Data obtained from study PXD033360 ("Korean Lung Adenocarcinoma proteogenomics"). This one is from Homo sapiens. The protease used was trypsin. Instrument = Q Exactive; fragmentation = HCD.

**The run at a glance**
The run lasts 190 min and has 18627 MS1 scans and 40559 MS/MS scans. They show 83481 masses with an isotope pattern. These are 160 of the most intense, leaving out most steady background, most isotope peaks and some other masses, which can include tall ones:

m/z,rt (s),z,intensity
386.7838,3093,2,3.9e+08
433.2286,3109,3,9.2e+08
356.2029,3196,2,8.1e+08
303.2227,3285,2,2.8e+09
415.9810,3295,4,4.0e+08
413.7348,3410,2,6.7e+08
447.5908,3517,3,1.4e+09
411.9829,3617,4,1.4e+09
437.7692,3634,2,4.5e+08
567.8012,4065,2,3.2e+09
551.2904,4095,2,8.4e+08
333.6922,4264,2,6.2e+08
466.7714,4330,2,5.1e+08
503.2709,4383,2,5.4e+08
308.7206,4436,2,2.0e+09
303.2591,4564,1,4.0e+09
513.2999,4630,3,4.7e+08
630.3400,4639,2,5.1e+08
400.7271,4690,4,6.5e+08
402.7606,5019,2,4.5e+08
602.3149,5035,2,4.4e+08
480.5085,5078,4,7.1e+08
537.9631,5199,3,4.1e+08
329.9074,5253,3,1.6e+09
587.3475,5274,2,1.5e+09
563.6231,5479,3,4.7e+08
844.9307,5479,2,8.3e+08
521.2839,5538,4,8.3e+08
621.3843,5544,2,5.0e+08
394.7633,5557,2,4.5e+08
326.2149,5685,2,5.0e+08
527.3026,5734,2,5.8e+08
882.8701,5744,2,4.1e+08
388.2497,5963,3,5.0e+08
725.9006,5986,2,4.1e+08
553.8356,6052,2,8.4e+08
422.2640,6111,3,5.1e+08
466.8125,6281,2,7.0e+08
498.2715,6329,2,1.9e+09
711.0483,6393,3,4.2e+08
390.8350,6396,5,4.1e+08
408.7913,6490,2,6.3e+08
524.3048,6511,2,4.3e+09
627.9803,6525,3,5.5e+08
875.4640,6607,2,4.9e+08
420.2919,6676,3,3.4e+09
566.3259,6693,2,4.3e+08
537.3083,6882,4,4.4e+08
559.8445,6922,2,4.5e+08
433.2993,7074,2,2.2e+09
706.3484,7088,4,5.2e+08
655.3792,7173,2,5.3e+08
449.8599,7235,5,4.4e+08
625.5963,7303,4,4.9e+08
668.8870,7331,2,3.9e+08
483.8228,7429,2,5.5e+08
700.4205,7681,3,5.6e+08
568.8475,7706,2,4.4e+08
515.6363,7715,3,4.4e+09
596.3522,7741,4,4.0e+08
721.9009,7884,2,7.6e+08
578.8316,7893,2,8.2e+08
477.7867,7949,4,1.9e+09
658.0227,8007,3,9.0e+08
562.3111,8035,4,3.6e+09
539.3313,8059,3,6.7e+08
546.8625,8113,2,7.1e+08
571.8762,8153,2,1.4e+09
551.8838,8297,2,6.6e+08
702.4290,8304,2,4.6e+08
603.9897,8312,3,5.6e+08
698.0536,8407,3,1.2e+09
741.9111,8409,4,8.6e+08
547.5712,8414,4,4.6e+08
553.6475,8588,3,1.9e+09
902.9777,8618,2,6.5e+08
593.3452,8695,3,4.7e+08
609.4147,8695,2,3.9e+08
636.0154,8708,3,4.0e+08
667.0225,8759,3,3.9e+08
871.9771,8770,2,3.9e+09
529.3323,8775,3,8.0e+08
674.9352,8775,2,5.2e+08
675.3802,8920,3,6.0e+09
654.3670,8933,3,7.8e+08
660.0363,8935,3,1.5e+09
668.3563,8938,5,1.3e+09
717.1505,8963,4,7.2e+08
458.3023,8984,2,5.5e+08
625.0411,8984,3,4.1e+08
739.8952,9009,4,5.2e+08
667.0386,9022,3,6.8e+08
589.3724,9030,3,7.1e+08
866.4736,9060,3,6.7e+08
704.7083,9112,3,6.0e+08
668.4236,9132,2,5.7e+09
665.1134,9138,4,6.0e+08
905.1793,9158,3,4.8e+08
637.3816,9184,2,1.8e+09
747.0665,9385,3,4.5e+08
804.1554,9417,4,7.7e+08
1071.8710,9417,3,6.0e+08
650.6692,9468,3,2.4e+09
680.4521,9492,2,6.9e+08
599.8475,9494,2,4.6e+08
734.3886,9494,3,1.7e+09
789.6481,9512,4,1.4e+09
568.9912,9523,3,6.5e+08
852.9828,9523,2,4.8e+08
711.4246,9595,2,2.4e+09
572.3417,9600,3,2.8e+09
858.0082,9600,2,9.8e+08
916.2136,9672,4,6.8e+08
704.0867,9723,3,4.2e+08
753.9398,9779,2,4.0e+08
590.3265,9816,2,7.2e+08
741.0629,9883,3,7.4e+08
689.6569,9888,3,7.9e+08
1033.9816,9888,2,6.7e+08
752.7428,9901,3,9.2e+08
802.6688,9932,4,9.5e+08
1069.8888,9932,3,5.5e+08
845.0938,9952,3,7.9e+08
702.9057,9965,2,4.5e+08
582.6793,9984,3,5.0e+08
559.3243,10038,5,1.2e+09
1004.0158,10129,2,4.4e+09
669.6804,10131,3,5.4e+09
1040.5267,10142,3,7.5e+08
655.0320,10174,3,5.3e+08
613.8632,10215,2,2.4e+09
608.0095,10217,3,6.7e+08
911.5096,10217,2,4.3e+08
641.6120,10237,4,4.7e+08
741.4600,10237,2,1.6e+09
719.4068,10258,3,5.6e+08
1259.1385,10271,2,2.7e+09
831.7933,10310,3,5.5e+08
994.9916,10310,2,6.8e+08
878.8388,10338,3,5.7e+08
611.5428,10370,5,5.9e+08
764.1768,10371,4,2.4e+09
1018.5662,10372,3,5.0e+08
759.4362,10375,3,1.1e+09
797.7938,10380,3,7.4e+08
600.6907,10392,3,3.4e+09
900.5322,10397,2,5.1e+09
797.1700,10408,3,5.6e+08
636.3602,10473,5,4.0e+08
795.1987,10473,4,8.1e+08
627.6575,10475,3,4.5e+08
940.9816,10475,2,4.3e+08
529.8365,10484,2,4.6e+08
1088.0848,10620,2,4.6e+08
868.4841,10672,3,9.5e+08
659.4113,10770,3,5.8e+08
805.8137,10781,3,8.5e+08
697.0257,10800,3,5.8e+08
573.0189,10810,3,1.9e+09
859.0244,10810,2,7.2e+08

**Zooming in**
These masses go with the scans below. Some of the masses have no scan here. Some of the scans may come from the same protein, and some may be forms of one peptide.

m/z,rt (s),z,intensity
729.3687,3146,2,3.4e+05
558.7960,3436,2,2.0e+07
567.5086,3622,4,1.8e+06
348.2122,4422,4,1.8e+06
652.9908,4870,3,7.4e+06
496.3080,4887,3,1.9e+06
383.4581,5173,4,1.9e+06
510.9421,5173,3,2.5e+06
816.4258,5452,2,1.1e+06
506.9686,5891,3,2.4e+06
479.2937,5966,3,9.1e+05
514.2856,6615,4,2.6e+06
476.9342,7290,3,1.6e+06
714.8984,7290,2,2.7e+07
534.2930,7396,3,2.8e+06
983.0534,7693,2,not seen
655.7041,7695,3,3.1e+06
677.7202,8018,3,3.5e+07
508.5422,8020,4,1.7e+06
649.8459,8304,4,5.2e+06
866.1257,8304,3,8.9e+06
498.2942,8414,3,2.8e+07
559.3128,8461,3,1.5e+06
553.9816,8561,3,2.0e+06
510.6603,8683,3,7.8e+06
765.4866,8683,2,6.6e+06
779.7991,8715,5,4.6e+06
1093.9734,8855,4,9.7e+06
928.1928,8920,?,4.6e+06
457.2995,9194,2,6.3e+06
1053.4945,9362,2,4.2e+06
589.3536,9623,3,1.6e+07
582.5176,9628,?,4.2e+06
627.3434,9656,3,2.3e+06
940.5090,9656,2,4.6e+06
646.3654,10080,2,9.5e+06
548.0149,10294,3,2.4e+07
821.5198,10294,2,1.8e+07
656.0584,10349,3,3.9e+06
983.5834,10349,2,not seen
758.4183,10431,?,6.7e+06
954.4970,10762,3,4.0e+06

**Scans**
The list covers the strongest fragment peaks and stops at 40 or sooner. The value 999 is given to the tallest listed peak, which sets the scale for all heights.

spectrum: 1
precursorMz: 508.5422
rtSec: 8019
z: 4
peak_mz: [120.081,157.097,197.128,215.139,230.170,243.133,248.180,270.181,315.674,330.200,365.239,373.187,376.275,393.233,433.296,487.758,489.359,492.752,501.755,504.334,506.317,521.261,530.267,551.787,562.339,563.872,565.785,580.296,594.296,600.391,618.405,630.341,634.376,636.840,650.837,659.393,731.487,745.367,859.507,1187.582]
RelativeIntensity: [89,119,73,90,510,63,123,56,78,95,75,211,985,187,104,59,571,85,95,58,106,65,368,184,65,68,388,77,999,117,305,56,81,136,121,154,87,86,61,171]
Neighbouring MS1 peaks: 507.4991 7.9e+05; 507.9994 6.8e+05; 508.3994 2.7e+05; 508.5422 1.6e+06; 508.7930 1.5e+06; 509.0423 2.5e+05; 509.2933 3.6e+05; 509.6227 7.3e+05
Match: [TMT6plex]-REDDVGTGAGLLEIK[TMT6plex]
ID confidence: near certain, 99%
Marked peaks:
y1+	376.28
y2+	489.36
y3+	618.41
y4+	731.49
b3+	630.34
b3++	315.67
b4+	745.37
b4++	373.19
b7++	501.76
b8++	530.27
b9++	565.79
b10+	1187.58
b10++	594.30
b11++	650.84
y3-H2O+	600.39
b7-H2O++	492.75
b8-H2O++	521.26
int(VG)	157.10
int(LE-CO)	215.14
int(LE)	243.13
whole tag	230.17

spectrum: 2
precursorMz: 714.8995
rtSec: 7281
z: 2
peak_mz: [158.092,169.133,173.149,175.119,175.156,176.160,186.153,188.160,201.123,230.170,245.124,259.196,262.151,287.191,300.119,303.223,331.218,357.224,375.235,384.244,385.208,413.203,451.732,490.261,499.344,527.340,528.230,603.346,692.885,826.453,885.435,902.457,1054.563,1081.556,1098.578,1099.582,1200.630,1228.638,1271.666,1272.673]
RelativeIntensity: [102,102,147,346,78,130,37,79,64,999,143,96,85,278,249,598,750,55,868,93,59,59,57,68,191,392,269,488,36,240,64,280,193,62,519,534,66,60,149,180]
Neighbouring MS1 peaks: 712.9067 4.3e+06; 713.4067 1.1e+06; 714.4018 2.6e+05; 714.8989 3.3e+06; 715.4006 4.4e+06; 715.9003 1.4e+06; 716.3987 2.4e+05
Match: [TMT6plex]-TPVPSDIDISR
ID confidence: near certain, 99%
Marked peaks:
y1+	175.12
y2+	262.15
y3+	375.24
y4+	490.26
y5+	603.35
y8+	902.46
y8++	451.73
y10+	1098.58
b1+	331.22
b3+	527.34
b6+	826.45
b8+	1054.56
y1-NH3+	158.09
y2-NH3+	245.12
y3-H2O+	357.22
y8-NH3+	885.44
y10-NH3+	1081.56
a1+	303.22
a3+	499.34
int(IS)	201.12
int(PSD)	300.12
int(PSDI)	413.20
int(PSDID)	528.23
whole tag	230.17
y10+ isotope	1099.58

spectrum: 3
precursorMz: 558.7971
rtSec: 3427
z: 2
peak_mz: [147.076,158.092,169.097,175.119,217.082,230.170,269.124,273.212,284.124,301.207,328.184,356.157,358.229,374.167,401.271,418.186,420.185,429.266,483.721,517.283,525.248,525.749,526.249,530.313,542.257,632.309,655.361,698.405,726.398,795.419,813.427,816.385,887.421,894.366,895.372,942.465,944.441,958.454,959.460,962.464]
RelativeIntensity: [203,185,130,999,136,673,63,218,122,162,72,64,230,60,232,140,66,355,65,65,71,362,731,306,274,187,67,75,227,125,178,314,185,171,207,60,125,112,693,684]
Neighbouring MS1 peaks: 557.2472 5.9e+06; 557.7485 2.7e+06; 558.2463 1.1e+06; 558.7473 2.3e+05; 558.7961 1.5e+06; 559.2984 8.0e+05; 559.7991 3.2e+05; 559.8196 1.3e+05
Match: [TMT6plex]-AGAEPASER
ID confidence: near certain, 99%
Marked peaks:
y1+	175.12
y8+	816.39
b1+	301.21
b2+	358.23
b3+	429.27
b5+	655.36
b6+	726.40
b7+	813.43
b8+	942.47
y1-NH3+	158.09
y3-NH3+	374.17
y5-NH3+	542.26
b7-H2O+	795.42
a1+	273.21
a3+	401.27
a6+	698.41
whole tag	230.17

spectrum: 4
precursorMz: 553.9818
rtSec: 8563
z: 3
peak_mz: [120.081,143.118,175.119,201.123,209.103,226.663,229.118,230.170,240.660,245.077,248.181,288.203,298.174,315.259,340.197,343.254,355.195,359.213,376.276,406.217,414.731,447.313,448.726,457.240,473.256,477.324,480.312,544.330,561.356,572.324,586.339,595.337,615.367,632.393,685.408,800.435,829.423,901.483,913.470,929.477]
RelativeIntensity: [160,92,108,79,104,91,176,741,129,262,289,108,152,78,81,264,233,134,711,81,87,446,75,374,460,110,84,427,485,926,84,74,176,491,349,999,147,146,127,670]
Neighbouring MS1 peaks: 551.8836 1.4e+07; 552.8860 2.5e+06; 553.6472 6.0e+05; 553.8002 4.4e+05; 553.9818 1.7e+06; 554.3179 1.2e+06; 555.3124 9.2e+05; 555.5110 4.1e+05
Match: [TMT6plex]-ENVLDEVANAK[TMT6plex]
ID confidence: near certain, 99%
Marked peaks:
y1+	376.28
y2+	447.31
y3+	561.36
y4+	632.39
b1+	359.21
b2+	473.26
b3+	572.32
b4+	685.41
b5+	800.44
b6+	929.48
y4-NH3+	615.37
a3+	544.33
a6+	901.48
int(LD-CO)	201.12
int(LD)	229.12
int(DE)	245.08
whole tag	230.17

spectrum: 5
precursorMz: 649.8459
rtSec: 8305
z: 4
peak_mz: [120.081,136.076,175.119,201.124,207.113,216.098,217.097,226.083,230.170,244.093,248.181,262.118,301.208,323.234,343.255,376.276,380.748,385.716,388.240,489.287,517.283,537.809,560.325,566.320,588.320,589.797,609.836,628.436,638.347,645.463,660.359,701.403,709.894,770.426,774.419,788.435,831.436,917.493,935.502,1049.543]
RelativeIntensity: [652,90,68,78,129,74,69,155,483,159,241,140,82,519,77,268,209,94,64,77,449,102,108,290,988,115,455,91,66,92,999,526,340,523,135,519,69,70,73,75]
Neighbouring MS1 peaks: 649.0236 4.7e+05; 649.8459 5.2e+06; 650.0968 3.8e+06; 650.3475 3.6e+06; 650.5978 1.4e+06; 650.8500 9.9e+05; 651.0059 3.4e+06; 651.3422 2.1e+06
Match: [TMT6plex]-ASEALSFNEVTSGAQDDLRK[TMT6plex]
ID confidence: near certain, 99%
Marked peaks:
y1+	376.28
y3+	645.46
y3++	323.23
y4++	380.75
y7++	537.81
y8++	566.32
y9++	609.84
y10++	660.36
y11++	709.89
y12++	774.42
y13++	831.44
b1+	301.21
b2+	388.24
b3+	517.28
b4+	588.32
b5+	701.40
b6+	788.44
b7+	935.50
b8+	1049.54
y3-NH3+	628.44
b6-H2O+	770.43
b7-H2O+	917.49
a3+	489.29
a4+	560.33
int(LS)	201.12
int(SGA)	216.10
int(NE-H2O)	226.08
int(NE)	244.09
int(FN)	262.12
imm F	120.08
whole tag	230.17

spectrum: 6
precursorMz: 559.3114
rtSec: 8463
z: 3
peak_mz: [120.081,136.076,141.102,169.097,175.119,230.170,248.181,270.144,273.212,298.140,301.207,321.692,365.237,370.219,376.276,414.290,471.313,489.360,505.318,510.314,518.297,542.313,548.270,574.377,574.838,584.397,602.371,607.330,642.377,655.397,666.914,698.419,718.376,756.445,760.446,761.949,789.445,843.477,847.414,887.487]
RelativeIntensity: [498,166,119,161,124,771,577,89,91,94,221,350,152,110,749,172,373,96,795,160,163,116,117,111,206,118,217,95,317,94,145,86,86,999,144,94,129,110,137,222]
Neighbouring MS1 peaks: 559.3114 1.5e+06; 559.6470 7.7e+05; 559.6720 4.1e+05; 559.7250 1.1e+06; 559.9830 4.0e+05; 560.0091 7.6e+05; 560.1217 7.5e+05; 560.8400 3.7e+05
Match: [TMT6plex]-AIGIGDMFHEK[TMT6plex]
ID confidence: near certain, 99%
Marked peaks:
y1+	376.28
y2+	505.32
y3+	642.38
y3++	321.69
y4+	789.45
b1+	301.21
b2+	414.29
b3+	471.31
b4+	584.40
b6+	756.45
b7+	887.49
a1+	273.21
imm F	120.08
whole tag	230.17

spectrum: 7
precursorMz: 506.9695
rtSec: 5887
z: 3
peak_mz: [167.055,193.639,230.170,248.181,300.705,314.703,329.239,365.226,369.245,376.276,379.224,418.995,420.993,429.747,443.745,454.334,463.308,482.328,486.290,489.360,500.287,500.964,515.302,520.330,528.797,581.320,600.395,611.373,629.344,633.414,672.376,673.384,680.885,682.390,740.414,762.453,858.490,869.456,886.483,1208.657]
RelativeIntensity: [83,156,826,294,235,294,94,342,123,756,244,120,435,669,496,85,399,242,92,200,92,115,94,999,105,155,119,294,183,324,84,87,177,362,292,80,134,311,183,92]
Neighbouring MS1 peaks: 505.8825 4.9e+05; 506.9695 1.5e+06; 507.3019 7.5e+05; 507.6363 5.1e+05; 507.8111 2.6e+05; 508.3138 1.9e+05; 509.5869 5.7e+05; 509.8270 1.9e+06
Match: [TMT6plex]-RIEEELGSK[TMT6plex]
ID confidence: near certain, 99%
Marked peaks:
y1+	376.28
y2+	463.31
y3+	520.33
y4+	633.41
y5+	762.45
b1++	193.64
b3++	314.70
b4++	379.22
b5+	886.48
b5++	443.75
b6++	500.29
b7++	528.80
b2-NH3+	482.33
b3-NH3+	611.37
b4-NH3+	740.41
b5-NH3+	869.46
a5+	858.49
p-H2O+++	500.96
whole tag	230.17

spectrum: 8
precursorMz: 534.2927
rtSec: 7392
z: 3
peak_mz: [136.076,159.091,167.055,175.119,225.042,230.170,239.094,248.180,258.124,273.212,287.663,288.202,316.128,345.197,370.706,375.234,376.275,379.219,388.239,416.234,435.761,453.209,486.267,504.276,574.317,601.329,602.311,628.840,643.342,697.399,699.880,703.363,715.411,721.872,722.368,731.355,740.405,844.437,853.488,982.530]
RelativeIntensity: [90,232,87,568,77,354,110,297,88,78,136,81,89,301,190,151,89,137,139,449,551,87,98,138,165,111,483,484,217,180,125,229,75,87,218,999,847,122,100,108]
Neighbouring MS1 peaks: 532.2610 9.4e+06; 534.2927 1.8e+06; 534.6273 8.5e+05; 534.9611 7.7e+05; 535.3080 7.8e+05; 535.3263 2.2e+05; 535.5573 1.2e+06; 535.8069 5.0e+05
Match: [TMT6plex]-DAWEIPRESLR
ID confidence: near certain, 99%
Marked peaks:
y1+	175.12
y2+	288.20
y3+	375.23
y4+	504.28
y6++	379.22
y7++	435.76
y10++	628.84
b1+	345.20
b2+	416.23
b3+	602.31
b4+	731.36
b5+	844.44
y4-H2O+	486.27
y6-NH3+	740.41
y6-NH3++	370.71
y7-NH3+	853.49
y8-NH3+	982.53
a2+	388.24
a3+	574.32
a4+	703.36
int(AW)	258.12
int(WE)	316.13
imm W	159.09
whole tag	230.17

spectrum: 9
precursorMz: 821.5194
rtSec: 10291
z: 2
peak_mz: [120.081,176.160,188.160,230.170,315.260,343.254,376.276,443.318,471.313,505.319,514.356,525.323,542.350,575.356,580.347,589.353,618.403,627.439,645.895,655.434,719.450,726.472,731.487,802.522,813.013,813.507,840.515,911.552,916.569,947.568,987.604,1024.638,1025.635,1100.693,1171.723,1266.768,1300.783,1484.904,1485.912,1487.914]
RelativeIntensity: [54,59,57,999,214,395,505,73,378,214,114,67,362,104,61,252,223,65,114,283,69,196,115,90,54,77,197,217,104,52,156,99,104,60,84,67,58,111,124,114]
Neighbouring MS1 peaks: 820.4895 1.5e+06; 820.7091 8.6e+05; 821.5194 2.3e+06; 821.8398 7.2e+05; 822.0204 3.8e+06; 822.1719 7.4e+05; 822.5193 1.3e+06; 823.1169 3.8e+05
Match: [TMT6plex]-LQALANALLEK[TMT6plex]
ID confidence: near certain, 99%
Marked peaks:
y1+	376.28
y2+	505.32
y3+	618.40
y4+	731.49
y5+	802.52
y6+	916.57
y7+	987.60
y8+	1100.69
y9+	1171.72
b1+	343.25
b2+	471.31
b3+	542.35
b4+	655.43
b5+	726.47
b6+	840.52
b7+	911.55
b8+	1024.64
b10+	1266.77
b3-NH3+	525.32
a1+	315.26
a2+	443.32
a3+	514.36
a4+	627.44
p-NH3++	813.01
whole tag	230.17
p-NH3++ isotope	813.51
b8+ isotope	1025.64

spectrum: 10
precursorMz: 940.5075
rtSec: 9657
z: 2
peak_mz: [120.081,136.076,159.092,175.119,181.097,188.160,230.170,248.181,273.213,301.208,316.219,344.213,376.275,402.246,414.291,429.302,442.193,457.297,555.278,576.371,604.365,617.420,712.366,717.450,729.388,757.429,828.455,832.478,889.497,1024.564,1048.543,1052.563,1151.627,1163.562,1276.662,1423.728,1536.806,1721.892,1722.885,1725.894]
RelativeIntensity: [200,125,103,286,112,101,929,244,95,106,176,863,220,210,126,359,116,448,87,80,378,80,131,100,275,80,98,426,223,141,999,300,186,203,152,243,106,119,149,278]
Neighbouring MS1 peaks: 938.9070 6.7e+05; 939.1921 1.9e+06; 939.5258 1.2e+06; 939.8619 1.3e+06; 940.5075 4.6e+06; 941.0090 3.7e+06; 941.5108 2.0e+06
Match: [TMT6plex]-NIFLDGYVPTENLR
ID confidence: near certain, 99%
Marked peaks:
y1+	175.12
y3+	402.25
y6+	729.39
y7+	828.46
y9+	1048.54
y10+	1163.56
y11+	1276.66
y12+	1423.73
y12++	712.37
y13+	1536.81
b1+	344.21
b2+	457.30
b3+	604.37
b4+	717.45
b5+	832.48
b6+	889.50
b7+	1052.56
b8+	1151.63
a1+	316.22
a2+	429.30
a3+	576.37
a7+	1024.56
int(PTEN)	442.19
int(PTENL)	555.28
imm F	120.08
imm Y	136.08
whole tag	230.17

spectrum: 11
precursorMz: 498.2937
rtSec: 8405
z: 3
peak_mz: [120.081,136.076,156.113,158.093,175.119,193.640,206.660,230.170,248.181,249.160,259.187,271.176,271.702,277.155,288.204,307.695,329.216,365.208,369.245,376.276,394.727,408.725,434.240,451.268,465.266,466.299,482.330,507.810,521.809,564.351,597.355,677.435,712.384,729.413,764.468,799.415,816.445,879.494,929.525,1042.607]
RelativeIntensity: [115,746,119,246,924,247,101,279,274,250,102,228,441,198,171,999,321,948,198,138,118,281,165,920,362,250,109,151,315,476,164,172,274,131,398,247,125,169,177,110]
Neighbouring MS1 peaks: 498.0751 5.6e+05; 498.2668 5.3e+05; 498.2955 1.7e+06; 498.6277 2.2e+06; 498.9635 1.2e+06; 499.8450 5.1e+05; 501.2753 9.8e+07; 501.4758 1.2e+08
Match: [TMT6plex]-RLDDSLLYLR
ID confidence: near certain, 99%
Marked peaks:
y1+	175.12
y2+	288.20
y3+	451.27
y4+	564.35
y5+	677.44
y6+	764.47
y7+	879.49
b1++	193.64
b3++	307.70
b4+	729.41
b4++	365.21
b5+	816.45
b5++	408.73
b6+	929.53
b6++	465.27
b7+	1042.61
b7++	521.81
y1-NH3+	158.09
y2-NH3+	271.18
y3-NH3+	434.24
b2-NH3+	482.33
b3-NH3+	597.36
b4-NH3+	712.38
b5-NH3+	799.42
int(LY-CO)	249.16
int(LY)	277.16
imm Y	136.08
whole tag	230.17

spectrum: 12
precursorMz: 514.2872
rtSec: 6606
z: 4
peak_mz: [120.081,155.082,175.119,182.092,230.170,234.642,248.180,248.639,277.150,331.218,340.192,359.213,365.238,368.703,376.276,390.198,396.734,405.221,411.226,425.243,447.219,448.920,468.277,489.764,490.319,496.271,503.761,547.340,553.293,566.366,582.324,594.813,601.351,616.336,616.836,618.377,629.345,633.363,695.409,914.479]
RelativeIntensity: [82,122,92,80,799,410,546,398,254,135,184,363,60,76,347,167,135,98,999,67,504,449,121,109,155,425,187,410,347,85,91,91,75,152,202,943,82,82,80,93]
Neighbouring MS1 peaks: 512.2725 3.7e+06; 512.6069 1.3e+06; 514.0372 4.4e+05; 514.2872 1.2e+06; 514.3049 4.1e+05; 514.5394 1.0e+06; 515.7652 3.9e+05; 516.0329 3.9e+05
Match: [TMT6plex]-EHGPENIVM[Oxidation]AIAGNK[TMT6plex]
ID confidence: very likely, 90%
Marked peaks:
y1+	376.28
y2+	490.32
y3+	547.34
y4+	618.38
b1+	359.21
b2+	496.27
b2++	248.64
b3+	553.29
b3++	277.15
b5++	390.20
b6++	447.22
b7++	503.76
y4-NH3+	601.35
a1+	331.22
a2+	468.28
int(GP)	155.08
whole tag	230.17

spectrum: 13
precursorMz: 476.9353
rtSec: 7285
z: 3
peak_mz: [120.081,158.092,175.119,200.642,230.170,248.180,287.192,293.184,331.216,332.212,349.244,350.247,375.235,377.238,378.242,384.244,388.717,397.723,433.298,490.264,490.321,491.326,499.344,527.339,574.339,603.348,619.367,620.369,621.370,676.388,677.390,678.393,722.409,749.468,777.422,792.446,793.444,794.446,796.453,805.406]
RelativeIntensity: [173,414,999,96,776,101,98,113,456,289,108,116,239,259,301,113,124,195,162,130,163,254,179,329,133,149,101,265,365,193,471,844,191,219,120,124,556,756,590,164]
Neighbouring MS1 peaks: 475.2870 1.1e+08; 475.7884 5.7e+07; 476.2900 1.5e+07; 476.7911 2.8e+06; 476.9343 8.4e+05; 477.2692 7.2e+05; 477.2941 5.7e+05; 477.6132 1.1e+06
Same neutral mass as scan 2, at another charge and at about the same time. Recurring here: that scan's b1+, b3+, y1+, y3+, y4+ and y5+.
Match: [TMT6plex]-TPVPSDIDISR
ID confidence: near certain, 99%
Marked peaks:
y1+	175.12
y3+	375.24
y4+	490.26
y5+	603.35
y7+	805.41
b1+	331.22
b3+	527.34
y1-NH3+	158.09
a3+	499.34
whole tag	230.17

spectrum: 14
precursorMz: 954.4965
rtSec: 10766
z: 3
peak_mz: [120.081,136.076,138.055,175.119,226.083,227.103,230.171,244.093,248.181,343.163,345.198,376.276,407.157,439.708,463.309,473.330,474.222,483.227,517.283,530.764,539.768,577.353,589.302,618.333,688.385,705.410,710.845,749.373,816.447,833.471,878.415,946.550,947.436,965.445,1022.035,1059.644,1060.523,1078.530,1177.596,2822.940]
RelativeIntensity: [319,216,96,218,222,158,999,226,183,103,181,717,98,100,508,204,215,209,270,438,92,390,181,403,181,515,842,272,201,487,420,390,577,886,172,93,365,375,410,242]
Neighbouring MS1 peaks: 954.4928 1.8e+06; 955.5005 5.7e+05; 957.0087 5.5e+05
Match: [TMT6plex]-DATTMESIVNEYAFLLQQNSK[TMT6plex] selected as M+1
ID confidence: near certain, 99%
Marked peaks:
y1+	376.28
y2+	463.31
y3+	577.35
y4+	705.41
y5+	833.47
y6+	946.55
y7+	1059.64
b1+	345.20
b3+	517.28
b4+	618.33
b5+	749.37
b6+	878.42
b7+	965.45
b8+	1078.53
b9+	1177.60
y4-NH3+	688.39
y5-NH3+	816.45
b7-H2O+	947.44
b8-H2O+	1060.52
int(NE-H2O)	226.08
int(NE)	244.09
int(VNE)	343.16
int(NEY)	407.16
imm F	120.08
imm Y	136.08
whole tag	230.17

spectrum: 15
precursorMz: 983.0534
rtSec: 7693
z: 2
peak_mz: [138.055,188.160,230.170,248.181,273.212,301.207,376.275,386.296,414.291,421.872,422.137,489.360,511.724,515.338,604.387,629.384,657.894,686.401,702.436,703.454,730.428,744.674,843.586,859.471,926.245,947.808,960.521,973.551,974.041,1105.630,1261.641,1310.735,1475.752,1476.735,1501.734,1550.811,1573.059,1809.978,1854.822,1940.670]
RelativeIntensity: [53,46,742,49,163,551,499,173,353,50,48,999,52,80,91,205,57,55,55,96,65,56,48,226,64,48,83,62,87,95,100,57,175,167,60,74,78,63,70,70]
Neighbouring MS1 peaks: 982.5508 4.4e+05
Match: [TMT6plex]-ALTNTETATEVDIK[TMT6plex] selected as M+1
ID confidence: near certain, 99%
Marked peaks:
y1+	376.28
y2+	489.36
y3+	604.39
y4+	703.45
y8+	1105.63
y12+	1550.81
b1+	301.21
b2+	414.29
b3+	515.34
b4+	629.38
b5+	730.43
b6+	859.47
b7+	960.52
b10+	1261.64
b12+	1475.75
a1+	273.21
a2+	386.30
a5+	702.44
p-H2O++	973.55
p-NH3++	974.04
whole tag	230.17

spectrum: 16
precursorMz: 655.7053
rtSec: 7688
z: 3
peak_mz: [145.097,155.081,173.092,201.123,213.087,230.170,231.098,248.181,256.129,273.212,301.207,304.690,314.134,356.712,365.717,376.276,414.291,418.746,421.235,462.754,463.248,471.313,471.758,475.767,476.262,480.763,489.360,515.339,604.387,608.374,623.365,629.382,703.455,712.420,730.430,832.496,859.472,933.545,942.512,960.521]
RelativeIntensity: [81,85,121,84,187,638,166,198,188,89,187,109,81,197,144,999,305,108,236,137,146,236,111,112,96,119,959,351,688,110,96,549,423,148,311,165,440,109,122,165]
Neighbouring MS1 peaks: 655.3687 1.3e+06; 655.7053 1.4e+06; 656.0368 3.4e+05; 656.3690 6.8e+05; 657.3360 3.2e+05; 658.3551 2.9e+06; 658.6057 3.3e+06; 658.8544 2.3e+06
Match: [TMT6plex]-ALTNTETATEVDIK[TMT6plex] selected as M+1
ID confidence: near certain, 99%
Marked peaks:
y1+	376.28
y2+	489.36
y3+	604.39
y4+	703.46
y5+	832.50
y6+	933.55
b1+	301.21
b2+	414.29
b3+	515.34
b4+	629.38
b5+	730.43
b6+	859.47
b7+	960.52
b5-H2O+	712.42
b7-H2O+	942.51
a1+	273.21
int(TA-CO)	145.10
int(TA-H2O)	155.08
int(TA)	173.09
int(TE-H2O)	213.09
int(TE)	231.10
whole tag	230.17

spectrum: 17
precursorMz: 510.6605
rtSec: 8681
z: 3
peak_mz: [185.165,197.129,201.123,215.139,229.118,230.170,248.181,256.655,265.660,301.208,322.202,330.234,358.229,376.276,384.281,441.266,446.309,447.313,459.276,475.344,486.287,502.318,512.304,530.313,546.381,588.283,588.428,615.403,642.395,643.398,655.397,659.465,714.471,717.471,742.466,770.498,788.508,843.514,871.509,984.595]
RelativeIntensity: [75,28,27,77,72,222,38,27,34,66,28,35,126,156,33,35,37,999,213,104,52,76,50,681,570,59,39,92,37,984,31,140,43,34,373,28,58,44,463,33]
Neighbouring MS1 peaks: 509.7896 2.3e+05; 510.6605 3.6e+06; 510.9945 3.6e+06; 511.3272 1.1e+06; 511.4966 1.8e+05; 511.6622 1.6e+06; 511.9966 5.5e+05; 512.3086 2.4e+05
Match: LK[TMT6plex]AAEEIGIK[TMT6plex]
ID confidence: near certain, 99%
Marked peaks:
y1+	376.28
y3+	546.38
y4+	659.47
y4++	330.23
y5+	788.51
y6++	459.28
y8++	530.31
b5+	742.47
b6+	871.51
b7+	984.60
y5-H2O+	770.50
y7-NH3++	486.29
b8-H2O++	512.30
a5+	714.47
a6+	843.51
whole tag	230.17

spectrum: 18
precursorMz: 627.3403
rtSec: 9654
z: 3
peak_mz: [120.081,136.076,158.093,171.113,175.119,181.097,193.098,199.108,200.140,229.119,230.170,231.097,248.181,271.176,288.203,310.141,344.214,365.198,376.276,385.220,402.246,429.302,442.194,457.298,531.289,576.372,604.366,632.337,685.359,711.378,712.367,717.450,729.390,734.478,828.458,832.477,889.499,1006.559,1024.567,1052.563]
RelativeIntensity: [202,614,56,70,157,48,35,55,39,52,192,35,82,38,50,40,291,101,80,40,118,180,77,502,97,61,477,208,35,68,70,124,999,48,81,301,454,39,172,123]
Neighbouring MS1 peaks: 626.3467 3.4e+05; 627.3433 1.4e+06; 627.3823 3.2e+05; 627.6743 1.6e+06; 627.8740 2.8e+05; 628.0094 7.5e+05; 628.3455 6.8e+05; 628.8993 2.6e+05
Same neutral mass as scan 10, in a different charge state and at about the same time. Shared peaks include that scan's b5+, b6+, b7+, y1+, y3+, y6+, y7+ and y12++.
Match: [TMT6plex]-NIFLDGYVPTENLR
ID confidence: near certain, 99%
Marked peaks:
y1+	175.12
y2+	288.20
y3+	402.25
y4+	531.29
y5+	632.34
y6+	729.39
y6++	365.20
y7+	828.46
y12++	712.37
b1+	344.21
b2+	457.30
b3+	604.37
b4+	717.45
b5+	832.48
b6+	889.50
b7+	1052.56
y1-NH3+	158.09
y2-NH3+	271.18
y3-NH3+	385.22
y6-H2O+	711.38
a2+	429.30
a3+	576.37
a7+	1024.57
int(PT-CO)	171.11
int(PT-H2O)	181.10
int(PT)	199.11
int(LD)	229.12
int(TE)	231.10
int(PTEN)	442.19
imm F	120.08
imm Y	136.08
whole tag	230.17

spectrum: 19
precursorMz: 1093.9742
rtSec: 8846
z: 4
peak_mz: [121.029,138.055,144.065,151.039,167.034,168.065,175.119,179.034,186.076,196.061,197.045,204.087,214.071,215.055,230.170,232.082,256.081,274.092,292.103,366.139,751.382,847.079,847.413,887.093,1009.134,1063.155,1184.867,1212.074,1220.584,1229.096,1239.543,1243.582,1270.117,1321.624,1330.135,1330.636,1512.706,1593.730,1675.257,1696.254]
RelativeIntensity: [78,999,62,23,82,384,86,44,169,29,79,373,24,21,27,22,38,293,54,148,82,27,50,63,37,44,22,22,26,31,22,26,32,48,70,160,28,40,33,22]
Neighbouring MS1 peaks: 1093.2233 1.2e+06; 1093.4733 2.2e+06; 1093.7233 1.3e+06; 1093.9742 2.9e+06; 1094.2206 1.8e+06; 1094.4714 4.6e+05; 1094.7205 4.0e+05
Match: unidentified

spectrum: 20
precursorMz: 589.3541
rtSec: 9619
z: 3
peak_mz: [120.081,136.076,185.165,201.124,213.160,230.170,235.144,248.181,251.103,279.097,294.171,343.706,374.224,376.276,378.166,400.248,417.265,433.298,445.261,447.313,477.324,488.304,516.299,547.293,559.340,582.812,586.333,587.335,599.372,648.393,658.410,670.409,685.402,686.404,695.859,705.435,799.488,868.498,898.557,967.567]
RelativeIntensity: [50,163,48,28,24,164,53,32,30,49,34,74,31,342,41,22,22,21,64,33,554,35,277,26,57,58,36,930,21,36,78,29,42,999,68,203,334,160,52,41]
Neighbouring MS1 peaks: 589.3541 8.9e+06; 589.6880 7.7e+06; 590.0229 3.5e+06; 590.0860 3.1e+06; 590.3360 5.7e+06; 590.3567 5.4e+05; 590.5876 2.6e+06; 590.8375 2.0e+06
Match: [TMT6plex]-GSAAAVIVYDITK[TMT6plex]
ID confidence: near certain, 99%
Marked peaks:
y1+	376.28
y2+	477.32
y4+	705.44
y5+	868.50
y6+	967.57
b2+	374.22
b3+	445.26
b4+	516.30
b5+	587.34
b6+	686.40
b7+	799.49
b8+	898.56
a3+	417.27
a4+	488.30
a5+	559.34
a6+	658.41
int(VI-CO)	185.17
int(VI)	213.16
int(YD-CO)	251.10
int(YD)	279.10
int(VYD)	378.17
imm Y	136.08
whole tag	230.17

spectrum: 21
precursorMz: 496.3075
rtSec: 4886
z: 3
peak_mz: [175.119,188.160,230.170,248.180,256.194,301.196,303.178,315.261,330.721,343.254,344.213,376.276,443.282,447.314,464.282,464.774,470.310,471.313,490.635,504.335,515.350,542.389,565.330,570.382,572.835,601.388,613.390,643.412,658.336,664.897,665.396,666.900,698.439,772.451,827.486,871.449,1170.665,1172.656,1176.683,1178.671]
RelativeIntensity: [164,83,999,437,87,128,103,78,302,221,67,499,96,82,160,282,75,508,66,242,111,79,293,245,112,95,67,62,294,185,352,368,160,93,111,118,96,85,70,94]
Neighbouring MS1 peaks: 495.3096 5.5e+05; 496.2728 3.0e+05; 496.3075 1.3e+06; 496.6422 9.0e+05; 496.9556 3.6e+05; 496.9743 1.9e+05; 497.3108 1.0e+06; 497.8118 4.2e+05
Match: [TMT6plex]-LQVQEQRK[TMT6plex]
ID confidence: near certain, 99%
Marked peaks:
y1+	376.28
y3++	330.72
y7++	572.84
b1+	343.25
b2+	471.31
b3+	570.38
b4+	698.44
b5+	827.49
y2-NH3+	515.35
y3-NH3+	643.41
y4-NH3+	772.45
a1+	315.26
a3+	542.39
p-NH3+++	490.64
whole tag	230.17

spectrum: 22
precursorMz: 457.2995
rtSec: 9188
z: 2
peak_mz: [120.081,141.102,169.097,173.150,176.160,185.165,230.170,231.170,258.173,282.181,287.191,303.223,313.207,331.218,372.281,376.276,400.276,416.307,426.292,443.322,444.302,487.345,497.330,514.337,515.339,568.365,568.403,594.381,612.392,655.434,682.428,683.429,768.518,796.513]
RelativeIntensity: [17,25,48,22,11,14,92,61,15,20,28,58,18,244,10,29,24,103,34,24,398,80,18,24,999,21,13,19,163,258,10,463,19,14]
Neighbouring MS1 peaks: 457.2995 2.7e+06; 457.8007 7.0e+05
Match: [TMT6plex]-TIAPALV
ID confidence: near certain, 99%
Marked peaks:
y2+	231.17
b1+	331.22
b2+	444.30
b3+	515.34
b4+	612.39
b5+	683.43
b6+	796.51
b2-H2O+	426.29
b3-H2O+	497.33
b4-H2O+	594.38
a1+	303.22
a2+	416.31
a3+	487.35
a5+	655.43
a6+	768.52
int(AP-CO)	141.10
int(AP)	169.10
int(IAP)	282.18
whole tag	230.17

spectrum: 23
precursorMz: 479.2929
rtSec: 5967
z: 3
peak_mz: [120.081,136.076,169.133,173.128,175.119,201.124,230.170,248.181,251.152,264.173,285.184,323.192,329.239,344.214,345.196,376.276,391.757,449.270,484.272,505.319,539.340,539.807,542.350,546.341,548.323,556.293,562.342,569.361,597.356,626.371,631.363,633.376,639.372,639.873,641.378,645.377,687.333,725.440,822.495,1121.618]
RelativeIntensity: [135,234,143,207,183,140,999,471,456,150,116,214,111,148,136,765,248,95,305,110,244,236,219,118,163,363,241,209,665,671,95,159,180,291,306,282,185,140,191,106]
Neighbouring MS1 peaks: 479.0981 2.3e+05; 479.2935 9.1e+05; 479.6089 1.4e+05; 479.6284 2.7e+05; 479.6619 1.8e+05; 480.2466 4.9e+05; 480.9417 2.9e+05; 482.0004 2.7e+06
Match: [TMT6plex]-DRIPVSYK[TMT6plex]
ID confidence: near certain, 99%
Marked peaks:
y1+	376.28
y2+	539.34
y3+	626.37
y4+	725.44
y5+	822.50
y7++	546.34
b1+	345.20
b2++	251.15
b6++	449.27
b2-NH3+	484.27
b3-NH3+	597.36
imm Y	136.08
whole tag	230.17

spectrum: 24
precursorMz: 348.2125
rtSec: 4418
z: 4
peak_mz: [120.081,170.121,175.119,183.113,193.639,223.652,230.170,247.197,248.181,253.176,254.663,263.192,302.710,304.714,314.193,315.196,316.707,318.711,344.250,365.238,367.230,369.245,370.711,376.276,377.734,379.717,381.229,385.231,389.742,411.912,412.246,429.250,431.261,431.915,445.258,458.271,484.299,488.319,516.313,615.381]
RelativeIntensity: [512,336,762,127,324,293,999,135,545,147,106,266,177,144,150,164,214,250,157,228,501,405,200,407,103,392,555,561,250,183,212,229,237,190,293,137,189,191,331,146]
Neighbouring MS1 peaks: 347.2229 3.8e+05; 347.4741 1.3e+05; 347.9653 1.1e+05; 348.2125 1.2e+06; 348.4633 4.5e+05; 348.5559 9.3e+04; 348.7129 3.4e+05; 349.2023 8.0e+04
Match: [TMT6plex]-RFVEQVARR
ID confidence: near certain, 99%
Marked peaks:
y1+	175.12
y5++	315.20
y6++	379.72
y7++	429.25
b1++	193.64
b3++	316.71
b4++	381.23
b5++	445.26
y2-NH3+	314.19
y3-NH3+	385.23
y4-NH3+	484.30
y6-H2O++	370.71
b2-NH3+	516.31
b3-NH3+	615.38
imm F	120.08
whole tag	230.17

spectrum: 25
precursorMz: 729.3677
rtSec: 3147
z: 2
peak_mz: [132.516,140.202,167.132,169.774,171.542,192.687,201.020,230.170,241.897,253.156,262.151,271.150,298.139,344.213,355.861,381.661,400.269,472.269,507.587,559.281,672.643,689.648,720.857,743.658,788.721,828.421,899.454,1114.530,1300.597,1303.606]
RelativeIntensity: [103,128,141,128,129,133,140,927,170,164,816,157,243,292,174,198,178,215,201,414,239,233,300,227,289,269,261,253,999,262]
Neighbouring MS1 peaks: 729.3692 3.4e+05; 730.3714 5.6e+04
Match: [TMT6plex]-NQGNQGAPAESR
ID confidence: very likely, 90%
Marked peaks:
y2+	262.15
y5+	559.28
y11+	1114.53
b1+	344.21
b2+	472.27
b6+	828.42
b7+	899.45
p-NH3++	720.86
int(PAE)	298.14
whole tag	230.17

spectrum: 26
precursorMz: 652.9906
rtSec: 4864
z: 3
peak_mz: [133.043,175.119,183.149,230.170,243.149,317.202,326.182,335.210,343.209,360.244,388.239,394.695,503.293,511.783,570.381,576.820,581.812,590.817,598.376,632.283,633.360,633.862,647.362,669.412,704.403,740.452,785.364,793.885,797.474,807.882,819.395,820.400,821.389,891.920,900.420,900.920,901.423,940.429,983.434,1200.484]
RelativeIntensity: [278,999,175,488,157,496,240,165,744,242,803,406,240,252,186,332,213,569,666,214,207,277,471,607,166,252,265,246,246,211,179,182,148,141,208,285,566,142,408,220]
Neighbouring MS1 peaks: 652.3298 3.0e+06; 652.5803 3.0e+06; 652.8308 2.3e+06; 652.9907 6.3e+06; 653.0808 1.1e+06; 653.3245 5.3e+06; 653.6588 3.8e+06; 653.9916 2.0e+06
Match: [TMT6plex]-SAPLAAGC[Carbamidomethyl]PDRC[Carbamidomethyl]EPAR
ID confidence: near certain, 99%
Marked peaks:
y1+	175.12
y3+	343.21
y5+	632.28
y6++	394.70
y14++	785.36
b1+	317.20
b2+	388.24
b4+	598.38
b5+	669.41
b6+	740.45
b7+	797.47
b13++	807.88
b15++	891.92
y3-NH3+	326.18
y8-NH3+	983.43
y10-NH3+	1200.48
a2+	360.24
a4+	570.38
imm C(cam)	133.04
whole tag	230.17

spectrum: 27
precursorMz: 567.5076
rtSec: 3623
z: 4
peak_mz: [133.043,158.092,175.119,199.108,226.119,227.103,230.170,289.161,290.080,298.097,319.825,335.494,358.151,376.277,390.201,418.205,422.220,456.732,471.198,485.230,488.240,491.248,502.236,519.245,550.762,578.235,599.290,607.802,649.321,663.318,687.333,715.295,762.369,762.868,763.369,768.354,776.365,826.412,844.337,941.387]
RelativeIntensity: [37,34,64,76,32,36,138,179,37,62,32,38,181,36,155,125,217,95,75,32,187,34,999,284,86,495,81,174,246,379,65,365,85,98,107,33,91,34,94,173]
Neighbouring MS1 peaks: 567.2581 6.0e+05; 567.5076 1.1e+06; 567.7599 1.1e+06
Match: [TMT6plex]-C[Carbamidomethyl]EPARC[Carbamidomethyl]PPQPEHC[Carbamidomethyl]EGGR selected as M+1
ID confidence: near certain, 99%
Marked peaks:
y1+	175.12
y3+	289.16
y4+	418.21
y5+	578.24
y6+	715.30
y6++	358.15
y7+	844.34
y8+	941.39
y8++	471.20
b1+	390.20
b2+	519.25
b4+	687.33
b5++	422.22
b6++	502.24
b7++	550.76
b8++	599.29
b9++	663.32
b11++	776.37
y1-NH3+	158.09
b5-NH3+	826.41
a2+	491.25
int(EP-CO)	199.11
int(PQ)	226.12
int(EP)	227.10
int(C[Carbamidomethyl]E)	290.08
int(HC[Carbamidomethyl])	298.10
int(PARC[Carbamidomethyl])	485.23
imm C(cam)	133.04
whole tag	230.17

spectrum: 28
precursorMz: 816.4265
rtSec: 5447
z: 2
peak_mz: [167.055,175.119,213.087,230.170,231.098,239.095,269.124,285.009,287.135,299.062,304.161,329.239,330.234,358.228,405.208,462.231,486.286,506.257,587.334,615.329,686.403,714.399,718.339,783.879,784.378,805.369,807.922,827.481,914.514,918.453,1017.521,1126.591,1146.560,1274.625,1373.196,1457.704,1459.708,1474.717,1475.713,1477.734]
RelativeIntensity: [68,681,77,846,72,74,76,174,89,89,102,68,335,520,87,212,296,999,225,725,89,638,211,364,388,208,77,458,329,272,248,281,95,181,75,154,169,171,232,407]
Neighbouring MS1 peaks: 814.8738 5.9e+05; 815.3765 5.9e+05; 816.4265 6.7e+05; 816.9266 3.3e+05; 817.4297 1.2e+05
Match: [TMT6plex]-QQEVISPDTTER
ID confidence: near certain, 99%
Marked peaks:
y1+	175.12
y2+	304.16
y3+	405.21
y4+	506.26
y6+	718.34
y7+	805.37
y8+	918.45
y9+	1017.52
y10+	1146.56
y11+	1274.63
b1+	358.23
b2+	486.29
b3+	615.33
b4+	714.40
b5+	827.48
b6+	914.51
b8+	1126.59
y2-NH3+	287.14
a1+	330.23
a3+	587.33
a4+	686.40
int(PD)	213.09
int(TE)	231.10
whole tag	230.17

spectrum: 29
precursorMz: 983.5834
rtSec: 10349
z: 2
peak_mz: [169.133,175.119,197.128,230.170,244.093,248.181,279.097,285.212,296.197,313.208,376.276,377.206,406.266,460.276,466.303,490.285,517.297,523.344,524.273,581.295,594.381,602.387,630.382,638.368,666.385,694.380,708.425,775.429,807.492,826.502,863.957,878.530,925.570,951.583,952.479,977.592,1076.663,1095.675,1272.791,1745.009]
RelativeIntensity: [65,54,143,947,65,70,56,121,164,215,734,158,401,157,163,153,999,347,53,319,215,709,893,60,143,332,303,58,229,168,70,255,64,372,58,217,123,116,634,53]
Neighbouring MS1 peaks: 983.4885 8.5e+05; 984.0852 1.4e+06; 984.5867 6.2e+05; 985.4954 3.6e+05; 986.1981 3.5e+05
Match: [TMT6plex]-M[Oxidation]FGIPVVVAVNAFK[TMT6plex]
ID confidence: near certain, 99%
Marked peaks:
y1+	376.28
y2+	523.34
y3+	594.38
y4+	708.43
y5+	807.49
y6+	878.53
y7+	977.59
y8+	1076.66
y10+	1272.79
b1+	377.21
b2+	524.27
b3+	581.30
b4+	694.38
b2-CH4SO+	460.28
b3-CH4SO+	517.30
b4-CH4SO+	630.38
b6-CH4SO+	826.50
b7-CH4SO+	925.57
b9-CH4SO+	1095.68
a4+	666.39
p-CH4SO++	951.58
int(PVV)	296.20
int(PVVVA)	466.30
whole tag	230.17

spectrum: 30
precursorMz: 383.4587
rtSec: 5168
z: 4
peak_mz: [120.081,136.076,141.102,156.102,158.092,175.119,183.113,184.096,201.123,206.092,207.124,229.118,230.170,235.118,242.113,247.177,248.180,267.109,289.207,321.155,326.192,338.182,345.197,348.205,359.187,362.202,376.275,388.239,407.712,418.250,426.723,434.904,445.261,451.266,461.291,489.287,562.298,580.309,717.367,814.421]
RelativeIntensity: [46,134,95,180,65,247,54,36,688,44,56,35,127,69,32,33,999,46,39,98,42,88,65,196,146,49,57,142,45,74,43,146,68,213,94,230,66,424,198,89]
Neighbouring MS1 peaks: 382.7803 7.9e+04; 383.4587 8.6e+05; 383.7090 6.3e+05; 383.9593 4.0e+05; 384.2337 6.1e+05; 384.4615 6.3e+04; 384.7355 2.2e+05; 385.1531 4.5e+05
Match: [TMT6plex]-DIASTPHELYR
ID confidence: near certain, 99%
Marked peaks:
y1+	175.12
y2+	338.18
y3+	451.27
y4+	580.31
y5+	717.37
y5++	359.19
y6+	814.42
y6++	407.71
b1+	345.20
y1-NH3+	158.09
y2-NH3+	321.16
y4-H2O+	562.30
imm Y	136.08
whole tag	230.17

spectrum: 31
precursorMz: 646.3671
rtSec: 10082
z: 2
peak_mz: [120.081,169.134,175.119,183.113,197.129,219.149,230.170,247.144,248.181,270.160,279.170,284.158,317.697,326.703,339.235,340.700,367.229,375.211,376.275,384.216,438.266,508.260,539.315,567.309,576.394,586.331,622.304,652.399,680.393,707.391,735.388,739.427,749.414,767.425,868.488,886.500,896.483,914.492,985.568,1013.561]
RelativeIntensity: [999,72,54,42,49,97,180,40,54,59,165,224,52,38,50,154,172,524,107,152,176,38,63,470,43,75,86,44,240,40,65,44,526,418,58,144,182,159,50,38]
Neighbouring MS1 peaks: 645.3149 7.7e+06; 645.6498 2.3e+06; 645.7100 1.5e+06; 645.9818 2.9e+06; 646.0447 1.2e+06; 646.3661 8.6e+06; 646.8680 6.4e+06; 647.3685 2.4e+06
Match: [TMT6plex]-HAELSFVFL
ID confidence: near certain, 99%
Marked peaks:
y2+	279.17
b1+	367.23
b2+	438.27
b3+	567.31
b4+	680.39
b4++	340.70
b5+	767.43
b5++	384.22
b6+	914.49
b7+	1013.56
b5-H2O+	749.41
b5-H2O++	375.21
b6-H2O+	896.48
a1+	339.24
a3+	539.32
a4+	652.40
a5+	739.43
a6+	886.50
a7+	985.57
int(FV-CO)	219.15
int(FV)	247.14
imm F	120.08
whole tag	230.17

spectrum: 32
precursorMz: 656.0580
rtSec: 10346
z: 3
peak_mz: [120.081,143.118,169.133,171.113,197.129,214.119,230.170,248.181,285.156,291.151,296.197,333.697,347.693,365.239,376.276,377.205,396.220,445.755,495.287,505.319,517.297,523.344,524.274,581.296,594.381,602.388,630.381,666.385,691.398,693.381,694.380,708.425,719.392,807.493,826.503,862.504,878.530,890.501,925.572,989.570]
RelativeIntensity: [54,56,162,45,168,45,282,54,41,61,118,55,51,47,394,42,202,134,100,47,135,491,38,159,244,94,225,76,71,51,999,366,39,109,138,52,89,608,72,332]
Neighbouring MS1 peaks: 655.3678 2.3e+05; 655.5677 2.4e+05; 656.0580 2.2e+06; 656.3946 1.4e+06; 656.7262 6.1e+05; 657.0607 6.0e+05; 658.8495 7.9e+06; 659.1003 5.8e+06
Same neutral mass as scan 29, in a different charge state and at about the same time. Shared peaks include that scan's b3+, b4+, y1+, y2+, y3+, y4+, y5+ and y6+.
Match: [TMT6plex]-M[Oxidation]FGIPVVVAVNAFK[TMT6plex]
ID confidence: near certain, 99%
Marked peaks:
y1+	376.28
y2+	523.34
y3+	594.38
y4+	708.43
y5+	807.49
y6+	878.53
b1+	377.21
b2+	524.27
b3+	581.30
b4+	694.38
b6+	890.50
b7+	989.57
y4-NH3+	691.40
b3-CH4SO+	517.30
b4-CH4SO+	630.38
b6-CH4SO+	826.50
b7-CH4SO+	925.57
a4+	666.39
a6+	862.50
int(GI-CO)	143.12
int(PV-CO)	169.13
int(GI)	171.11
int(PV)	197.13
int(VN)	214.12
int(AVN)	285.16
int(PVV)	296.20
imm F	120.08
whole tag	230.17

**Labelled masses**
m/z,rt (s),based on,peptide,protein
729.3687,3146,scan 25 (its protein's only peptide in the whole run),[TMT6plex]-NQGNQGAPAESR,PCDH12 (rests on one peptide)
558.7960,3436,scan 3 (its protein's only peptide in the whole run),[TMT6plex]-AGAEPASER,KNG1 (or a close relative) (rests on one peptide)
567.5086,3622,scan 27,[TMT6plex]-C[Carbamidomethyl]EPARC[Carbamidomethyl]PPQPEHC[Carbamidomethyl]EGGR selected as M+1,HTRA1
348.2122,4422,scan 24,[TMT6plex]-RFVEQVARR,COL6A2
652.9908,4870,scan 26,[TMT6plex]-SAPLAAGC[Carbamidomethyl]PDRC[Carbamidomethyl]EPAR,HTRA1
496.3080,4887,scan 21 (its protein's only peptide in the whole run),[TMT6plex]-LQVQEQRK[TMT6plex],TMEM9 (or a close relative) (rests on one peptide)
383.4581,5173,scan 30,[TMT6plex]-DIASTPHELYR,COL6A2
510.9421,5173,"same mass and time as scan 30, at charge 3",[TMT6plex]-DIASTPHELYR,COL6A2
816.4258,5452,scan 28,[TMT6plex]-QQEVISPDTTER,COL6A2
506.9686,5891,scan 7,[TMT6plex]-RIEEELGSK[TMT6plex],ENO1
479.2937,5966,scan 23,[TMT6plex]-DRIPVSYK[TMT6plex],SPG7
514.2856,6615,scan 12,[TMT6plex]-EHGPENIVM[Oxidation]AIAGNK[TMT6plex],RAB31
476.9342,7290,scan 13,[TMT6plex]-TPVPSDIDISR,MTHFD1
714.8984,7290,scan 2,[TMT6plex]-TPVPSDIDISR,MTHFD1
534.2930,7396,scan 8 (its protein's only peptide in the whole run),[TMT6plex]-DAWEIPRESLR,YES1 (or a close relative) (rests on one peptide)
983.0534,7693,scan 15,[TMT6plex]-ALTNTETATEVDIK[TMT6plex] selected as M+1,SAMD9L
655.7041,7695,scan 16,[TMT6plex]-ALTNTETATEVDIK[TMT6plex] selected as M+1,SAMD9L
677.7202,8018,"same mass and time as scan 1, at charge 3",[TMT6plex]-REDDVGTGAGLLEIK[TMT6plex],CCT3
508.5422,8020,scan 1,[TMT6plex]-REDDVGTGAGLLEIK[TMT6plex],CCT3
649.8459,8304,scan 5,[TMT6plex]-ASEALSFNEVTSGAQDDLRK[TMT6plex],SPG7
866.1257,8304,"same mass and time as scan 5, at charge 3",[TMT6plex]-ASEALSFNEVTSGAQDDLRK[TMT6plex],SPG7
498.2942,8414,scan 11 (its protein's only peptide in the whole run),[TMT6plex]-RLDDSLLYLR,MRPL19 (rests on one peptide)
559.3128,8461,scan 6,[TMT6plex]-AIGIGDMFHEK[TMT6plex],COL6A2
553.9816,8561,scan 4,[TMT6plex]-ENVLDEVANAK[TMT6plex],SAMD9L
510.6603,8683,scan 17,LK[TMT6plex]AAEEIGIK[TMT6plex],MTHFD1
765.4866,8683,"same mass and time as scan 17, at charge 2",LK[TMT6plex]AAEEIGIK[TMT6plex],MTHFD1
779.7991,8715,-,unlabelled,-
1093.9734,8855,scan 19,unlabelled,-
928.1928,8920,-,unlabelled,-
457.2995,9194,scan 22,[TMT6plex]-TIAPALV,ENO1
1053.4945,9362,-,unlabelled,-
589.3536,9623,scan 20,[TMT6plex]-GSAAAVIVYDITK[TMT6plex],RAB31
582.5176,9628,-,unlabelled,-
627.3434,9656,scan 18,[TMT6plex]-NIFLDGYVPTENLR,ABCE1
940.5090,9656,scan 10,[TMT6plex]-NIFLDGYVPTENLR,ABCE1
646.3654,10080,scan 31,[TMT6plex]-HAELSFVFL,COL6A2
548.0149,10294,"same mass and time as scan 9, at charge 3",[TMT6plex]-LQALANALLEK[TMT6plex],SPG7
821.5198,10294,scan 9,[TMT6plex]-LQALANALLEK[TMT6plex],SPG7
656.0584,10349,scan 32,[TMT6plex]-M[Oxidation]FGIPVVVAVNAFK[TMT6plex],MTHFD1
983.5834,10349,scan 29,[TMT6plex]-M[Oxidation]FGIPVVVAVNAFK[TMT6plex],MTHFD1
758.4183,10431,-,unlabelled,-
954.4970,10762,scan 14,[TMT6plex]-DATTMESIVNEYAFLLQQNSK[TMT6plex] selected as M+1,SAMD9L

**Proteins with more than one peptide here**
- Scans 2, 13, 17, 29 and 32: 3 peptides of C-1-tetrahydrofolate synthase, cytoplasmic (MTHFD1, P11586). These scans cover residues 57-66, 314-324 and 747-760 of its 935 residues.
- Scans 4, 14, 15 and 16: 3 peptides of Sterile alpha motif domain-containing protein 9-like (SAMD9L, Q8IVG5). These scans cover residues 139-149, 201-214 and 1353-1373 of its 1584 residues.
- Scans 5, 9 and 23: 3 peptides of Mitochondrial inner membrane m-AAA protease component paraplegin (SPG7, Q9UQ90). These scans cover residues 239-246, 634-653 and 725-735 of its 795 residues.
- Scans 6, 24, 28, 30 and 31: 5 peptides of Collagen alpha-2(VI) chain (COL6A2, P12110). These scans cover residues 22-33, 203-213, 756-766, 854-862 and 939-947 of its 1019 residues.
- Scans 7 and 22: 2 peptides of Alpha-enolase (ENO1, P06733). These scans cover residues 72-78 and 412-420 of its 434 residues.
- Scans 12 and 20: 2 peptides of Ras-related protein Rab-31 (RAB31, Q13636). These scans cover residues 78-90 and 106-120 of its 195 residues.
- Scans 26 and 27: 2 peptides of Serine protease HTRA1 (HTRA1, Q92743). These scans cover residues 30-57 of its 480 residues.